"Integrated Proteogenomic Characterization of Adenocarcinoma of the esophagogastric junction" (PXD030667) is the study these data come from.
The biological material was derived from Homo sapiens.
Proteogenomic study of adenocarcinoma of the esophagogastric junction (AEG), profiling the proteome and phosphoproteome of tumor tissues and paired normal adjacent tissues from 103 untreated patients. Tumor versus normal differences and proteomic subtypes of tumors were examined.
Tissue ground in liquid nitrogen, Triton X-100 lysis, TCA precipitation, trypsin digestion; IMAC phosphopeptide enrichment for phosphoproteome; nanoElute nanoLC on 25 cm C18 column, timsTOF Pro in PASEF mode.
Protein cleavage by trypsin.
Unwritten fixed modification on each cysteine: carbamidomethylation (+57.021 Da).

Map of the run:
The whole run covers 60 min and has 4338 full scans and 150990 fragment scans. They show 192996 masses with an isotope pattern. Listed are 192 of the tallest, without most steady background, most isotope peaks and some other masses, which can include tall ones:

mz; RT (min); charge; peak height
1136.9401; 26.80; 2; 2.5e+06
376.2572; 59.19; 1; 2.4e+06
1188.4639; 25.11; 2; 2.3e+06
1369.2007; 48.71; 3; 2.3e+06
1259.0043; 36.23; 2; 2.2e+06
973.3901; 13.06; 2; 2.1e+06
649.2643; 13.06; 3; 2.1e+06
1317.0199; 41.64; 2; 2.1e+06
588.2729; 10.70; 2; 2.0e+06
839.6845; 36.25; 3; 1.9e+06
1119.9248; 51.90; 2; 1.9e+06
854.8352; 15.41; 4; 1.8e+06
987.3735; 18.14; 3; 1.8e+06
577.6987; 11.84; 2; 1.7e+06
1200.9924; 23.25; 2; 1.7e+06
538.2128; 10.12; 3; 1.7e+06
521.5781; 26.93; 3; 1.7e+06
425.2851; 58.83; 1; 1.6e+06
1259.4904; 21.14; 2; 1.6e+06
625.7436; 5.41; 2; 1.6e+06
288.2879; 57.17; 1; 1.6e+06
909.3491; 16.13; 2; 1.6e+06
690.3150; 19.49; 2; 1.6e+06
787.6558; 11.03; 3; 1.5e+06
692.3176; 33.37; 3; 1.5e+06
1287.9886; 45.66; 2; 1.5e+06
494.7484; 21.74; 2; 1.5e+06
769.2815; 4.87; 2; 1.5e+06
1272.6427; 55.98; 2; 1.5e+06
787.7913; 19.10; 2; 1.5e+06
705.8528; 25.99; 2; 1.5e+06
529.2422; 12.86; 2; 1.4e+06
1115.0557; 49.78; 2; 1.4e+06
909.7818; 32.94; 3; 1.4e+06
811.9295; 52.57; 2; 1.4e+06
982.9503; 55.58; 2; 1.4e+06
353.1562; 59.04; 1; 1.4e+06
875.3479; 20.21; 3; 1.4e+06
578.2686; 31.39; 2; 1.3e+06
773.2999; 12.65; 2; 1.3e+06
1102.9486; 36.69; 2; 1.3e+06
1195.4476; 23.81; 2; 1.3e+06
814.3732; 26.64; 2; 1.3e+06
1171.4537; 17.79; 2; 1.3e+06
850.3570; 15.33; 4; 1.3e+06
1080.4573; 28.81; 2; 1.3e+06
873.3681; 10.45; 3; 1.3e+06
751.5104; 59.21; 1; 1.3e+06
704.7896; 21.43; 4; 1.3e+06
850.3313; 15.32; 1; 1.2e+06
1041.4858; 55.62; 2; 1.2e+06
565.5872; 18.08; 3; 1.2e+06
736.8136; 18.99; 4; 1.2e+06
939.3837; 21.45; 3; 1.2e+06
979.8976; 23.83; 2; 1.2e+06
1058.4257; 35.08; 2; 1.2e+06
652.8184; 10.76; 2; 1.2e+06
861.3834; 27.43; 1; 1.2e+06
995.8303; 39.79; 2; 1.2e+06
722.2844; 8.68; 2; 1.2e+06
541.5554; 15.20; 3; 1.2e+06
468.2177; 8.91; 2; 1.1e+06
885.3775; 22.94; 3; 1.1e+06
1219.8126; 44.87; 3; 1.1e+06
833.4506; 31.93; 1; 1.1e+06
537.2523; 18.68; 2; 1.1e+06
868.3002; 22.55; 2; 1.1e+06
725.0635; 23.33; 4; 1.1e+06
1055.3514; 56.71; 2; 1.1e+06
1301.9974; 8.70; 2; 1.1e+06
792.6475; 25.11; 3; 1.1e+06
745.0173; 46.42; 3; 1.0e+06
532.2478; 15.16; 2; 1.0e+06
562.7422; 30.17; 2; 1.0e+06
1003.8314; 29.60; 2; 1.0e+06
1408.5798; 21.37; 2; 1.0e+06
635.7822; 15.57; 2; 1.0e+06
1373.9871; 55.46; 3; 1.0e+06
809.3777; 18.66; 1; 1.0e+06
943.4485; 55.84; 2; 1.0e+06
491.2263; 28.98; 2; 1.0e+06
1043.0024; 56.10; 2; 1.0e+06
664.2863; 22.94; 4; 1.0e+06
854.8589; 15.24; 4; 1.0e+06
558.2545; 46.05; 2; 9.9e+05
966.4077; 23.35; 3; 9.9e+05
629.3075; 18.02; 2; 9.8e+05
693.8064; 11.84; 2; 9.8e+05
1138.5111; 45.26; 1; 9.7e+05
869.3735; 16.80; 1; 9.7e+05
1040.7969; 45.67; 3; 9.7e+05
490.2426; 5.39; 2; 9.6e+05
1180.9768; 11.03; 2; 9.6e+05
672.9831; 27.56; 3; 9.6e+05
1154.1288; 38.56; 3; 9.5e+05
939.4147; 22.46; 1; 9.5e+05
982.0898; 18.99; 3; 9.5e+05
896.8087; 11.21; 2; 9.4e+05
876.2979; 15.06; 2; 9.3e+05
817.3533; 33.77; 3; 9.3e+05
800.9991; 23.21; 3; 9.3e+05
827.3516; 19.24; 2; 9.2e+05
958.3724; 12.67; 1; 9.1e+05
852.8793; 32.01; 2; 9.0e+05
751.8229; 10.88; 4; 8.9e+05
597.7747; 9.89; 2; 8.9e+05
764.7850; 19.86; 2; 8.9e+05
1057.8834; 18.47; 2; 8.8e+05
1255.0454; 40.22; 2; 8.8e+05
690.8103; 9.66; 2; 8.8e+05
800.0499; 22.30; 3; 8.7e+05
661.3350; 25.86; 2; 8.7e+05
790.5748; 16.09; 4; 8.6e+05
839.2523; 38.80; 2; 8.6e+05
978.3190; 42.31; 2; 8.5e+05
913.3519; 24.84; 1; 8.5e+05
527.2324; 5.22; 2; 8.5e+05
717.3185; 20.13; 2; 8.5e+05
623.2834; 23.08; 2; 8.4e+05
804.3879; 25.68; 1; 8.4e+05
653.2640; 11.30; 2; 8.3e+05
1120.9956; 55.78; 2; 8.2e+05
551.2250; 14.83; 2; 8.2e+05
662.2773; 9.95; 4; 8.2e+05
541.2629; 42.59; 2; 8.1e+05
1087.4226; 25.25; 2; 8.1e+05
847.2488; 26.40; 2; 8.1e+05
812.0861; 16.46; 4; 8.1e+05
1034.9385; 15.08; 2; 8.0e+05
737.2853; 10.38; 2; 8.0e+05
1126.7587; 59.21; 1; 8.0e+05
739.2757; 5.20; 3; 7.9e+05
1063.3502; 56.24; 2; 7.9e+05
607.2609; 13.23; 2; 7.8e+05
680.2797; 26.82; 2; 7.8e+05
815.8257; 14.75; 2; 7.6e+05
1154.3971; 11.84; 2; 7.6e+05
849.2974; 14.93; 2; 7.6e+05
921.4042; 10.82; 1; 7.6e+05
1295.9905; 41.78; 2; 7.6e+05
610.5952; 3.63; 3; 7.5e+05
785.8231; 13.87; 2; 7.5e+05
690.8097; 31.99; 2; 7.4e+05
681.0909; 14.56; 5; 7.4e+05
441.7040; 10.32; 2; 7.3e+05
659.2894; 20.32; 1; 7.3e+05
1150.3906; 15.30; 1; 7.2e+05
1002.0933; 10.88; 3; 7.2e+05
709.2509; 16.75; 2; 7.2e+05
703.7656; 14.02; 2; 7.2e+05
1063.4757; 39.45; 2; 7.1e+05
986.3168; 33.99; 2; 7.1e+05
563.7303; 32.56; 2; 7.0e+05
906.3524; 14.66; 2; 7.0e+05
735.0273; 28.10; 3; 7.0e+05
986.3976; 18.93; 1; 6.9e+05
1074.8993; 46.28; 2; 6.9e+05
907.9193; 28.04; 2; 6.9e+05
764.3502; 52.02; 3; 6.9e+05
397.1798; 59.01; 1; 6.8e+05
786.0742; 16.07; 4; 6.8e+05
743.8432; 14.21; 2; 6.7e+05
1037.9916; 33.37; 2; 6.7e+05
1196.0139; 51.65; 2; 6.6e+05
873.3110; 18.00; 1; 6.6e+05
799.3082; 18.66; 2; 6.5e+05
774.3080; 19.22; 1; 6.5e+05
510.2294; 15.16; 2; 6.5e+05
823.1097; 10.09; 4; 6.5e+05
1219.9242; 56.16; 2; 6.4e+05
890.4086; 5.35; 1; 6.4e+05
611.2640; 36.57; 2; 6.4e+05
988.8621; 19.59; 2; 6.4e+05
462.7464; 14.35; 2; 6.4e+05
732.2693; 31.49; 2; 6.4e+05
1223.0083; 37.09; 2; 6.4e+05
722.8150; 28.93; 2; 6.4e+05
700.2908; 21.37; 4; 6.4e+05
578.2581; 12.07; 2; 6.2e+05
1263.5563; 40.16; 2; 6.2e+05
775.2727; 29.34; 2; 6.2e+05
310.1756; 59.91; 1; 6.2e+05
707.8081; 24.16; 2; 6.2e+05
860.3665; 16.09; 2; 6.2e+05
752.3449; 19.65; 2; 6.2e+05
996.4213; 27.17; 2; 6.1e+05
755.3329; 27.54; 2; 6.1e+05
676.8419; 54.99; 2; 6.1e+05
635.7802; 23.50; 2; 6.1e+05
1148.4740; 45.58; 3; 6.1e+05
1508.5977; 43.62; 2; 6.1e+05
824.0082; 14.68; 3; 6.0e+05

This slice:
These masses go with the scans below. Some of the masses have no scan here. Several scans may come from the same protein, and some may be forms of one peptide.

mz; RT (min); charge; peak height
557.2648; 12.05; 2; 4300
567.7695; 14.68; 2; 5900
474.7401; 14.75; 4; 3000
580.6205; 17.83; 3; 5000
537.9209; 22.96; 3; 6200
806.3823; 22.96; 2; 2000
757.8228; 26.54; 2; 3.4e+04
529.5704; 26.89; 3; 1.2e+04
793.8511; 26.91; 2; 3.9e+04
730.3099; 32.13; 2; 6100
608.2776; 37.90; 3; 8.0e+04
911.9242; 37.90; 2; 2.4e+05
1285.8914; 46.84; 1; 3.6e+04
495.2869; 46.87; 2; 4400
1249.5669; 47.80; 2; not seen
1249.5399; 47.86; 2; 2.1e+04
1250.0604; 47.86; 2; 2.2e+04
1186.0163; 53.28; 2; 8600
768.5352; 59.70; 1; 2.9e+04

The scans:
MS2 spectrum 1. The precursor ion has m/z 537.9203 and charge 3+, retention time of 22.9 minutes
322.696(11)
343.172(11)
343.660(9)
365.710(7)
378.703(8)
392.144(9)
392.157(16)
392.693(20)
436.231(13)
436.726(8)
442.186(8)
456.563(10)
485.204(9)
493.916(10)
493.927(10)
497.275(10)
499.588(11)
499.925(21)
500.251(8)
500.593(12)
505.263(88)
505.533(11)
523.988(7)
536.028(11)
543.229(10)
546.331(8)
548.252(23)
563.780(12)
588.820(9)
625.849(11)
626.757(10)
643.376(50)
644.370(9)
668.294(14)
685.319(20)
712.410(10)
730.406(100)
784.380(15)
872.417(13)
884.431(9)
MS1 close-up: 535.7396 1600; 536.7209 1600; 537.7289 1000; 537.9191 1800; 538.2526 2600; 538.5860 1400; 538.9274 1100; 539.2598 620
Interpreted peaks:
546.331  y5
643.376  y6 +P
730.406  y7 +S
365.710  y7++
392.144  b6++
485.204  b8++ +VS
712.410  y7-H2O
588.820  y11-NH3++
548.252  b5-H3PO4
685.319  b6-H3PO4
784.380  b7-H3PO4
392.693  b7-H3PO4++
505.263  p-H3PO4+++
497.275  internal PGQLT
Putative IDs:
- S[Phospho]NHLNHVSPGQLTK (90%)
From: Cyclin-Y-like protein 1 (CCNYL1, Q8N7R7)

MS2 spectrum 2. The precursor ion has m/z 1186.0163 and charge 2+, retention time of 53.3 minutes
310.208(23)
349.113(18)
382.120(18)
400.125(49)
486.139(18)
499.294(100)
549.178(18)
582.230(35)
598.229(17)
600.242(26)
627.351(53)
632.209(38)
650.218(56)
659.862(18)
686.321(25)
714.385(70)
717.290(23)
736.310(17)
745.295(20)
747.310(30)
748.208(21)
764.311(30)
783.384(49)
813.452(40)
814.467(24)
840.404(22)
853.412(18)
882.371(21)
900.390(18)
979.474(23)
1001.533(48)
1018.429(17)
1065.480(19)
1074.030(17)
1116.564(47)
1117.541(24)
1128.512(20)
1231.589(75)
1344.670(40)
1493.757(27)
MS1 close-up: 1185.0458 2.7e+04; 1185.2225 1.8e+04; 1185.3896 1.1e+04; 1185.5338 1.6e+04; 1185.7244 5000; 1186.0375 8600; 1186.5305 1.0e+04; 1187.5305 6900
Interpreted peaks:
499.294  y4
627.351  y5 +Q
714.385  y6 +S
813.452  y7 +V
1001.533  y9 +ST
1116.564  y10 +D
1231.589  y11 +D
1344.670  y12 +L
748.208  b6-H2O
Putative IDs:
- YSSCS[Phospho]TIFLDDSTVSQPNLR selected as M+1 (30%)
- YSSCST[Phospho]IFLDDSTVSQPNLR selected as M+1 (25%)
- YSS[Phospho]CSTIFLDDSTVSQPNLR selected as M+1 (20%)
- YS[Phospho]SCSTIFLDDSTVSQPNLR selected as M+1 (15%)
Localization is not certain.
From: Cyclin-Y-like protein 1 (CCNYL1, Q8N7R7)

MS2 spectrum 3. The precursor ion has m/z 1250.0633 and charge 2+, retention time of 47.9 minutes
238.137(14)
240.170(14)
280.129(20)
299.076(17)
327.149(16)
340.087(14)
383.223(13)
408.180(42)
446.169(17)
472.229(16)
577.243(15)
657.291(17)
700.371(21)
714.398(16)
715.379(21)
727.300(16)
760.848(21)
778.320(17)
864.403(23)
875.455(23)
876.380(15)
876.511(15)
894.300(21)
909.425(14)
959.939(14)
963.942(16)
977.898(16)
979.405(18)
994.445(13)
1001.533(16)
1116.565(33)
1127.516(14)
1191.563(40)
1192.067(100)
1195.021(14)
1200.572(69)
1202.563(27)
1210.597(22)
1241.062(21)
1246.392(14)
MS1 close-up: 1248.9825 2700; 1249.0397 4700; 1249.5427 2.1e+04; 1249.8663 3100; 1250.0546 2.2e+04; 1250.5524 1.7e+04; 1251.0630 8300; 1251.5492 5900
Interpreted peaks:
714.398  y6
1001.533  y9 +STV
1116.565  y10 +D
894.300  b7
909.425  b8-H3PO4
1200.572  p-H3PO4++
1241.062  p-NH3++
Putative IDs:
- KYSS[Phospho]CSTIFLDDSTVSQPNLR selected as M+1 (20%)
- KYS[Phospho]SCSTIFLDDSTVSQPNLR selected as M+1 (20%)
- KYSSCS[Phospho]TIFLDDSTVSQPNLR selected as M+1 (15%)
- KYSSCST[Phospho]IFLDDSTVSQPNLR selected as M+1 (15%)
Localization is not certain.
From: Cyclin-Y-like protein 1 (CCNYL1, Q8N7R7), if the peptide is right

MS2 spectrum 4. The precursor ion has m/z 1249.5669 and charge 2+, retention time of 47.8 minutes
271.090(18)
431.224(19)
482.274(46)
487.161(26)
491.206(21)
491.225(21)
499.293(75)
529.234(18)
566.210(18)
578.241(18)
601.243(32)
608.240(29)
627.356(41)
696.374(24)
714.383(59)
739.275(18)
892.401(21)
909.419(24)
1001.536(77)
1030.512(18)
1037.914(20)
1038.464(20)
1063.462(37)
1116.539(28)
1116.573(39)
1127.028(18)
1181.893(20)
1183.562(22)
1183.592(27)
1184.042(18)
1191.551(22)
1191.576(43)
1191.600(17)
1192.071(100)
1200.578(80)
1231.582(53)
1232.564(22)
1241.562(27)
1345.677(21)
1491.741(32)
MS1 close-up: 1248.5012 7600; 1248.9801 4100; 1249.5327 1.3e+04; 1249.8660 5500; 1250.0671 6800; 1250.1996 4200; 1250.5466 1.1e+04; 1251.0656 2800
Interpreted peaks:
499.293  y4
627.356  y5 +Q
714.383  y6 +S
1001.536  y9 +STV
1116.573  y10 +D
1231.582  y11 +D
1491.741  y13 +FL
482.274  y4-NH3
696.374  y6-H2O
608.240  b5-H3PO4
909.419  b8-H3PO4
1200.578  p-H3PO4++
Putative IDs:
- KYSS[Phospho]CSTIFLDDSTVSQPNLR (25%)
- KYS[Phospho]SCSTIFLDDSTVSQPNLR (25%)
- KYSSCS[Phospho]TIFLDDSTVSQPNLR (25%)
- KYSSCST[Phospho]IFLDDSTVSQPNLR (15%)
Localization is not certain.
From: Cyclin-Y-like protein 1 (CCNYL1, Q8N7R7)

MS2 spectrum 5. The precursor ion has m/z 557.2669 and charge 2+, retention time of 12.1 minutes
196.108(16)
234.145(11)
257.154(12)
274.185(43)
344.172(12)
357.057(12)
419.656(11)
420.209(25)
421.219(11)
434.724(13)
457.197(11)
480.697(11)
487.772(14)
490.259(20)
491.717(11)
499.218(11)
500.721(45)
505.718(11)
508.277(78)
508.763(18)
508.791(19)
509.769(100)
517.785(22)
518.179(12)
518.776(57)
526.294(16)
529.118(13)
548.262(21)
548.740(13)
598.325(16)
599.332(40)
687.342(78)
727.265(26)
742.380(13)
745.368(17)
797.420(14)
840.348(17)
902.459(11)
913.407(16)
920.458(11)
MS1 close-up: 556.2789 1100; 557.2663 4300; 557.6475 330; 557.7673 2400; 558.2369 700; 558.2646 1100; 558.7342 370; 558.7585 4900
Interpreted peaks:
274.185  y2 +VR
490.259  y4 +TD
913.407  y7 +KS[Phospho]Q
500.721  y8++ +S
840.348  b7
687.342  y6-H3PO4
344.172  y6-H3PO4++
902.459  y8-H3PO4
491.717  y8-H2O++
526.294  b5-H3PO4
421.219  b8-H3PO4++
508.277  p-H3PO4++
548.262  p-H2O++
Putative IDs:
- LSKS[Phospho]QTDVR (99%)
From: Cyclin-Y-like protein 1 (CCNYL1, Q8N7R7) (or a close relative)

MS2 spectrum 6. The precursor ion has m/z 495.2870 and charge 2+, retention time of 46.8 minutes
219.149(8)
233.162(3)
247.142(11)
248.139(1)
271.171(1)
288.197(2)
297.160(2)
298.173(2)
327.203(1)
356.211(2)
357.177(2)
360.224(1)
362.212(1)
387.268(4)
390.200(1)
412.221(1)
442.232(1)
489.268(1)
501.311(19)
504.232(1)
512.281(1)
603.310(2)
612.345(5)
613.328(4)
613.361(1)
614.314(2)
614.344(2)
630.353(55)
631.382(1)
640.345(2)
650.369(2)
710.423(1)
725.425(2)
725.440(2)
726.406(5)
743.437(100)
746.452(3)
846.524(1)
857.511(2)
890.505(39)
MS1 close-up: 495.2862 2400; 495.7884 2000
Interpreted peaks:
387.268  y3 +VIR
501.311  y4 +N
630.353  y5 +E
743.437  y6 +L
890.505  y7 +F
247.142  b2 +VF
360.224  b3 +L
489.268  b4 +E
603.310  b5 +N
612.345  y5-H2O
613.328  y5-NH3
725.425  y6-H2O
726.406  y6-NH3
219.149  a2
327.203  internal NVI
357.177  internal LEN
390.200  internal FLE
Putative IDs:
- VFLENVIR (95%)
From: Histone H4 (H4C1, P62805)

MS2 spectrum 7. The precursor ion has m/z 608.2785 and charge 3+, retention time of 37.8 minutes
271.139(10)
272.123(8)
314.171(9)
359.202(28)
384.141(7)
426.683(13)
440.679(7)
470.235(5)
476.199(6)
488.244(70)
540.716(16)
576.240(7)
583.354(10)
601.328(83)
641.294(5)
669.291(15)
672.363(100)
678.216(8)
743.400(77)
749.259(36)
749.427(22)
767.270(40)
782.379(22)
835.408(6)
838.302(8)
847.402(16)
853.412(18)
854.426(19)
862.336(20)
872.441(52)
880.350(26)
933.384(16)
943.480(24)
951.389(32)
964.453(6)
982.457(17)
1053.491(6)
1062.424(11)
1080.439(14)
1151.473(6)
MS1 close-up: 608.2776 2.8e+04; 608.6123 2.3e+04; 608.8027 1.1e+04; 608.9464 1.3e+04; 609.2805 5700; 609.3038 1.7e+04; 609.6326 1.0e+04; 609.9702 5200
Interpreted peaks:
359.202  y3 +SPR
488.244  y4 +E
601.328  y5 +L
672.363  y6 +A
743.400  y7 +A
872.441  y8 +E
943.480  y9 +A
847.402  y15++
767.270  b6
384.141  b6++
880.350  b7 +L
440.679  b7++
951.389  b8 +A
476.199  b8++
1080.439  b9 +E
540.716  b9++
1151.473  b10 +A
576.240  b10++
470.235  y4-H2O
854.426  y8-H2O
678.216  b5-H2O
669.291  b6-H3PO4
749.259  b6-H2O
782.379  b7-H3PO4
862.336  b7-H2O
853.412  b8-H3PO4
933.384  b8-H2O
982.457  b9-H3PO4
1062.424  b9-H2O
1053.491  b10-H3PO4
272.123  internal AEA
314.171  internal EAL
Putative IDs:
- ENS[Phospho]REALAEAALESPR (99%)
From: Na(+)/H(+) exchange regulatory cofactor NHE-RF1 (NHERF1, O14745)

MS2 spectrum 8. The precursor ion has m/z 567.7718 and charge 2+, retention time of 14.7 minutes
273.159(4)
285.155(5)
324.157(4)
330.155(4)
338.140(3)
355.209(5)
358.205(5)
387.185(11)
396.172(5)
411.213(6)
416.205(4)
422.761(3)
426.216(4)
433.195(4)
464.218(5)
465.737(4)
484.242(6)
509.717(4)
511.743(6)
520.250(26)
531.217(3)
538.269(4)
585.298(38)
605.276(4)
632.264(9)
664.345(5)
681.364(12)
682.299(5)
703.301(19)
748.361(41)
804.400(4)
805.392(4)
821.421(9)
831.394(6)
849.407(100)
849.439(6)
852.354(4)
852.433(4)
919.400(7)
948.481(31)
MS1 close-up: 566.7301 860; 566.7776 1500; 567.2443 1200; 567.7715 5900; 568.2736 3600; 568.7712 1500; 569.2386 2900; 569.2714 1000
Interpreted peaks:
355.209  y3 +HAK
585.298  y5 +TE
748.361  y6 +Y
849.407  y7 +T
948.481  y8 +V
387.185  b4
831.394  y7-H2O
416.205  y7-H2O++
465.737  y8-H2O++
531.217  internal YTEH
Putative IDs:
- DAVTYTEHAK (99%)
From: Histone H4 (H4C1, P62805)

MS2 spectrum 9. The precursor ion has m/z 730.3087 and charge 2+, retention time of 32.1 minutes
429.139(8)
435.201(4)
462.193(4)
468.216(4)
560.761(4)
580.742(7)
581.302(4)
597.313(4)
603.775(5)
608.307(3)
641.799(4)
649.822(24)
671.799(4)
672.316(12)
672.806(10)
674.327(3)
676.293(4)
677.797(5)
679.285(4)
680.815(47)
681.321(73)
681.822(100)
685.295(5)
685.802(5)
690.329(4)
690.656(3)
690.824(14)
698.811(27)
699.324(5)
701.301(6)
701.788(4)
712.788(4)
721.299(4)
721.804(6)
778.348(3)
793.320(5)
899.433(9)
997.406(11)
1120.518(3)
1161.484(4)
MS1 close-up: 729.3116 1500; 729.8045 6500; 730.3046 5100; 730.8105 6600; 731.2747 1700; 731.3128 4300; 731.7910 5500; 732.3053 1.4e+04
Interpreted peaks:
429.139  y3 +S[Phospho]DK
679.285  y5 +LH
793.320  y6 +N
997.406  y8 +GF
580.742  y9++ +Y
701.301  y12++ +PSG
462.193  b5
468.216  y4-H3PO4
581.302  y5-H3PO4
899.433  y8-H3PO4
603.775  y11-H3PO4++
680.815  p-H3PO4++
721.299  p-NH3++
681.321  p-H3PO4++ M+1
681.822  p-H3PO4++ M+2
721.804  p-NH3++ M+1
Putative IDs:
- GPSGYGFNLHS[Phospho]DK selected as M+1 (99%)
From: Na(+)/H(+) exchange regulatory cofactor NHE-RF1 (NHERF1, O14745)

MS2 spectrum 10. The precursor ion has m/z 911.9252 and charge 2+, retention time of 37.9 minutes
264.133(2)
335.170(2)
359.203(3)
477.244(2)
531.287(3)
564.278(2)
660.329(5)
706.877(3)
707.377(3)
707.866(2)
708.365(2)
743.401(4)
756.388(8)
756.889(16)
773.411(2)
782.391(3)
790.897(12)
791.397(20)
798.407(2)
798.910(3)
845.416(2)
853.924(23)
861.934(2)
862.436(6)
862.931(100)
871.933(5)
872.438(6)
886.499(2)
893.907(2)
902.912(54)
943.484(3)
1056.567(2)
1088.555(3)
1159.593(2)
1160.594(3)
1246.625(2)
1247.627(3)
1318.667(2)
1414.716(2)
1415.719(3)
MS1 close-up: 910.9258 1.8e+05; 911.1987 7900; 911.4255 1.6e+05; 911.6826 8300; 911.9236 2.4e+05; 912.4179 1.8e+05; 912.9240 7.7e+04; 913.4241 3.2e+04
Same neutral mass as scan 7, at another charge and at about the same time. Recurring here: scan 7's y3, y7, y8 and y9.
Interpreted peaks:
359.203  y3 +SPR
743.401  y7
872.438  y8 +E
943.484  y9 +A
1056.567  y10 +L
706.877  y13++ +REA
798.407  y15-H3PO4++
862.931  p-H3PO4++
902.912  p-H2O++
707.377  y13++ M+1
798.910  y15-H3PO4++ M+1
Putative IDs:
- ENS[Phospho]REALAEAALESPR (90%)
From: Na(+)/H(+) exchange regulatory cofactor NHE-RF1 (NHERF1, O14745)

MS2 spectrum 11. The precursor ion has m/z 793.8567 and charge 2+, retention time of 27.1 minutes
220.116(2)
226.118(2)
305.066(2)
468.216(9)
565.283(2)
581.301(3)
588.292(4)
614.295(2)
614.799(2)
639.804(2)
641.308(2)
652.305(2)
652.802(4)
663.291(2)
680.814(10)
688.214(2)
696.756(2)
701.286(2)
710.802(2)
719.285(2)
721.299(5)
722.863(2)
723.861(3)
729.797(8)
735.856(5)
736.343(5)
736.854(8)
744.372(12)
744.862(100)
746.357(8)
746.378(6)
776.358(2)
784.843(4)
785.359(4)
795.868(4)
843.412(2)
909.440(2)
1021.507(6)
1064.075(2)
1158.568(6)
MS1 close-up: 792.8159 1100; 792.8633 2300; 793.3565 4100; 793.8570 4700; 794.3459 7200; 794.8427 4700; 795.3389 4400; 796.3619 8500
Interpreted peaks:
701.286  y12++
729.797  y13++ +G
1021.507  b10
1158.568  b11 +H
663.291  b12++ +S[Phospho]
468.216  y4-H3PO4
581.301  y5-H3PO4
652.305  y12-H3PO4++
680.814  y13-H3PO4++
721.299  y13-NH3++
776.358  b8-H2O
614.295  b12-H3PO4++
744.862  p-H3PO4++
784.843  p-H2O++
305.066  internal HS[Phospho]
614.799  b12-H3PO4++ M+1
Putative IDs:
- KGPSGYGFNLHS[Phospho]DK (90%)
From: Na(+)/H(+) exchange regulatory cofactor NHE-RF1 (NHERF1, O14745)

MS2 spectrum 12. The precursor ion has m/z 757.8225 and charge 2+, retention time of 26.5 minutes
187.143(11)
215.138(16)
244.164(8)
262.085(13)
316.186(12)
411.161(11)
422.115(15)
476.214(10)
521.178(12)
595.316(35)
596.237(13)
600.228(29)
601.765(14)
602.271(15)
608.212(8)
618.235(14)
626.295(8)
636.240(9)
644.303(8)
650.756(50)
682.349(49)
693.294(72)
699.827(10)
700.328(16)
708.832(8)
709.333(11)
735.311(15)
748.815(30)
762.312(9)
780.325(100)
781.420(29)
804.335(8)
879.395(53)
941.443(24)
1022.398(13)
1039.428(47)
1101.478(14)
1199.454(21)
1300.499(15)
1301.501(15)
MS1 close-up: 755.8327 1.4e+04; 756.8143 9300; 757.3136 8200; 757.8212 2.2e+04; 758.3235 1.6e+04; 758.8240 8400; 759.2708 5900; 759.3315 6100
Interpreted peaks:
244.164  y2 +PK
411.161  y3 +S[Phospho]
596.237  y5 +NA
693.294  y6 +P
780.325  y7 +S
879.395  y8 +V
1039.428  y9 +C
1199.454  y10 +C
600.228  y10++
1300.499  y11 +T
650.756  y11++
215.138  b2 +TL
316.186  b3 +T
476.214  b4 +C
636.240  b5 +C
735.311  b6 +V
595.316  y6-H3PO4
682.349  y7-H3PO4
762.312  y7-H2O
781.420  y8-H3PO4
941.443  y9-H3PO4
1022.398  y9-NH3
1101.478  y10-H3PO4
601.765  y11-H3PO4++
618.235  b5-H2O
804.335  b7-H2O
187.143  a2
708.832  p-H3PO4++
748.815  p-H2O++
262.085  internal TC
422.115  internal TCC
602.271  y11-H3PO4++ M+1
709.333  p-H3PO4++ M+1
1301.501  y11 M+1
Putative IDs:
- TLTCCVSPNAS[Phospho]PK (99%)
From: Cyclin-Y-like protein 1 (CCNYL1, Q8N7R7)

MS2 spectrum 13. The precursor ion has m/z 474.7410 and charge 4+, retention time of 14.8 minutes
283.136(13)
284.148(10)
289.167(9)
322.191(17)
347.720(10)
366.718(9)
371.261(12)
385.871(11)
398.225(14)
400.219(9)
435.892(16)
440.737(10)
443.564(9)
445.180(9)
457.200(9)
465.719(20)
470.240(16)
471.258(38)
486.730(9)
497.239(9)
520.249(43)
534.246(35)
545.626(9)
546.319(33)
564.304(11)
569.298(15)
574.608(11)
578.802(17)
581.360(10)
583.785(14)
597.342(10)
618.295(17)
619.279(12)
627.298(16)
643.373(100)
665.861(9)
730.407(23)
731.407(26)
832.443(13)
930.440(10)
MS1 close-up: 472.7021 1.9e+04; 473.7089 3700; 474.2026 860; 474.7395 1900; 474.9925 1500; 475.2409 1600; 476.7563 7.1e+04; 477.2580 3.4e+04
Compared with scan 1, this peptide measures about 284.20 Da heavier. Recurring here: that scan's y5, y6 and y7. Moved by the same mass, divided by the ion's charge: scan 1's b6++ to 534.246 (b8++ here), b8++ to 627.298 (b10++ here).
Interpreted peaks:
546.319  y5
643.373  y6 +P
322.191  y6++
730.407  y7 +S
597.342  y11++
665.861  y12++ +H
930.440  b7
465.719  b7++
534.246  b8++ +H
583.785  b9++ +V
627.298  b10++ +S
832.443  b7-H3PO4
457.200  b7-NH3++
618.295  b10-H2O++
470.240  p-H2O++++
400.219  internal GQLT
Putative IDs:
- RKS[Phospho]NHLNHVSPGQLTK (90%)
From: Cyclin-Y-like protein 1 (CCNYL1, Q8N7R7)

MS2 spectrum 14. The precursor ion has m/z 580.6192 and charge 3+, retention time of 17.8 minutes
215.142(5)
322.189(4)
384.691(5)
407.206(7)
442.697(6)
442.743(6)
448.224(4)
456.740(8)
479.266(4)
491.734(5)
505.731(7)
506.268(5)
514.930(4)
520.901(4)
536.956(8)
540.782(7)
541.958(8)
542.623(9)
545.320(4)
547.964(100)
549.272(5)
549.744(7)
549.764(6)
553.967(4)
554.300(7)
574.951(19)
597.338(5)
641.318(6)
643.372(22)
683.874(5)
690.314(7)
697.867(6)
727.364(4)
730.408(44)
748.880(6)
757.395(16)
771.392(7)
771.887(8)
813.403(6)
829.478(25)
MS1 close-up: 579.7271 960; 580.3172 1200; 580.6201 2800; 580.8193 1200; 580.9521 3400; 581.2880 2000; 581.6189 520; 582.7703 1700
Relative to scan 13, the neutral mass is about 156.10 Da lighter. Shared peaks include that scan's y6, y6++, y7 and y11++. Shifted by that mass, divided by the ion's charge: that scan's b9++ to 505.731 (b8++ here).
Interpreted peaks:
643.372  y6
322.189  y6++
730.408  y7 +S
829.478  y8 +V
597.338  y11++ +LNH
505.731  b8++
690.314  b12++
757.395  y14-H3PO4++
813.403  b7-H3PO4
407.206  b7-H3PO4++
456.740  b8-H3PO4++
697.867  b13-H3PO4++
547.964  p-H3PO4+++
574.951  p-NH3+++
Putative IDs:
- KS[Phospho]NHLNHVSPGQLTK (99%)
From: Cyclin-Y-like protein 1 (CCNYL1, Q8N7R7)

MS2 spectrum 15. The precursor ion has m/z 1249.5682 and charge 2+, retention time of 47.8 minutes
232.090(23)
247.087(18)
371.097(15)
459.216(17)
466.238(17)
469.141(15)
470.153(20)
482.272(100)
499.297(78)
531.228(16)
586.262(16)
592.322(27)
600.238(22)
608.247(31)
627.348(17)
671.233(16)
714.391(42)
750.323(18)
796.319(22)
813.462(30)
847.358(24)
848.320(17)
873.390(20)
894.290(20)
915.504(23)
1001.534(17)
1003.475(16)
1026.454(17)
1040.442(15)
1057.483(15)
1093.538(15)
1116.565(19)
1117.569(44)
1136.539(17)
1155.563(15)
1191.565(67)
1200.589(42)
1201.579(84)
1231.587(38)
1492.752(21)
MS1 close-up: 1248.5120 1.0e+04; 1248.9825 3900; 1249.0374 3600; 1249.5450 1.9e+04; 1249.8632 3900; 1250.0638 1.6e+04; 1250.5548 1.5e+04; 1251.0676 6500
Interpreted peaks:
499.297  y4
627.348  y5 +Q
714.391  y6 +S
813.462  y7 +V
1001.534  y9 +ST
1116.565  y10 +D
1231.587  y11 +D
466.238  b4
894.290  b7 +CST[Phospho]
482.272  y4-NH3
1136.539  y20-H3PO4++
608.247  b5-H2O
796.319  b7-H3PO4
1040.442  b18-NH3++
1200.589  p-H3PO4++
Putative IDs:
- KYSSCST[Phospho]IFLDDSTVSQPNLR (30%)
- KYS[Phospho]SCSTIFLDDSTVSQPNLR (25%)
- KYSS[Phospho]CSTIFLDDSTVSQPNLR (20%)
- KYSSCS[Phospho]TIFLDDSTVSQPNLR (15%)
Localization is not certain.
From: Cyclin-Y-like protein 1 (CCNYL1, Q8N7R7)

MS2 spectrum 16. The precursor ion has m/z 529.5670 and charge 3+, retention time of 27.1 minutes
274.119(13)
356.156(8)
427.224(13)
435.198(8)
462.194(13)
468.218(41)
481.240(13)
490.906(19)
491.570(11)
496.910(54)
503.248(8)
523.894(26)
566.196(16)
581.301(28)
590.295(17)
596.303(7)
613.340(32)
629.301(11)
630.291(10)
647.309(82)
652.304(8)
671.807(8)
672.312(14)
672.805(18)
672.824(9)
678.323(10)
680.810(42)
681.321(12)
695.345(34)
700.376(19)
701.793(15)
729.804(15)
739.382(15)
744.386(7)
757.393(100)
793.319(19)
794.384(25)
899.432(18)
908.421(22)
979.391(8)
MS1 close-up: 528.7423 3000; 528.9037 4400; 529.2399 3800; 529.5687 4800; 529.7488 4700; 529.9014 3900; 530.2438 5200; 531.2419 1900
Interpreted peaks:
566.196  y4
793.319  y6 +NL
729.804  y13++
427.224  b5
590.295  b6 +Y
647.309  b7 +G
794.384  b8 +F
908.421  b9 +N
468.218  y4-H3PO4
581.301  y5-H3PO4
695.345  y6-H3PO4
462.194  y7-NH3++
899.432  y8-H3PO4
979.391  y8-H2O
652.304  y12-H3PO4++
680.810  y13-H3PO4++
629.301  b7-H2O
630.291  b7-NH3
671.807  b13-H3PO4++
496.910  p-H3PO4+++
523.894  p-NH3+++
Putative IDs:
- KGPSGYGFNLHS[Phospho]DK (99%)
From: Na(+)/H(+) exchange regulatory cofactor NHE-RF1 (NHERF1, O14745)

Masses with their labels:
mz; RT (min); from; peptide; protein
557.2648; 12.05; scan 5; LSKS[Phospho]QTDVR; CCNYL1 (or a close relative)
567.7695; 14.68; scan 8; DAVTYTEHAK; H4C1
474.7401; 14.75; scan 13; RKS[Phospho]NHLNHVSPGQLTK; CCNYL1
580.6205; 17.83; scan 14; KS[Phospho]NHLNHVSPGQLTK; CCNYL1
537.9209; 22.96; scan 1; S[Phospho]NHLNHVSPGQLTK; CCNYL1
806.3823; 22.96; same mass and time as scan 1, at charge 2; S[Phospho]NHLNHVSPGQLTK; CCNYL1
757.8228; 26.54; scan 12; TLTCCVSPNAS[Phospho]PK; CCNYL1
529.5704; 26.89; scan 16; KGPSGYGFNLHS[Phospho]DK; NHERF1
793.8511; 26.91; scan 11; KGPSGYGFNLHS[Phospho]DK; NHERF1
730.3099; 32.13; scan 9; GPSGYGFNLHS[Phospho]DK selected as M+1; NHERF1
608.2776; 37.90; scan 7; ENS[Phospho]REALAEAALESPR; NHERF1
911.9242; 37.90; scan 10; ENS[Phospho]REALAEAALESPR; NHERF1
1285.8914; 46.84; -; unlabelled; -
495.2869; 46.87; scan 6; VFLENVIR; H4C1
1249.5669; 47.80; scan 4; KYSS[Phospho]CSTIFLDDSTVSQPNLR (site uncertain); CCNYL1
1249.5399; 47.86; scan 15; KYSSCST[Phospho]IFLDDSTVSQPNLR (site uncertain); CCNYL1
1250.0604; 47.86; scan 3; KYSS[Phospho]CSTIFLDDSTVSQPNLR selected as M+1 (only a guess); CCNYL1, if the peptide is right
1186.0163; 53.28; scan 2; YSSCS[Phospho]TIFLDDSTVSQPNLR selected as M+1 (site uncertain); CCNYL1
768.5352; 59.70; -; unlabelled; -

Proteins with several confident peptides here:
- Scans 1, 2, 4, 5, 12, 13, 14 and 15: 7 peptides of Cyclin-Y-like protein 1 (CCNYL1, Q8N7R7). These scans cover residues 4-16, 92-100 and 103-139 of its 359 residues. 1 of the peptides could also come from a close relative. Scan 3 may belong here too.
- Scans 6 and 8: 2 peptides of Histone H4 (H4C1, P62805). These scans cover residues 61-78 of its 103 residues.
- Scans 7, 9, 10, 11 and 16: 3 peptides of Na(+)/H(+) exchange regulatory cofactor NHE-RF1 (NHERF1, O14745). These scans cover residues 159-172 and 267-282 of its 358 residues.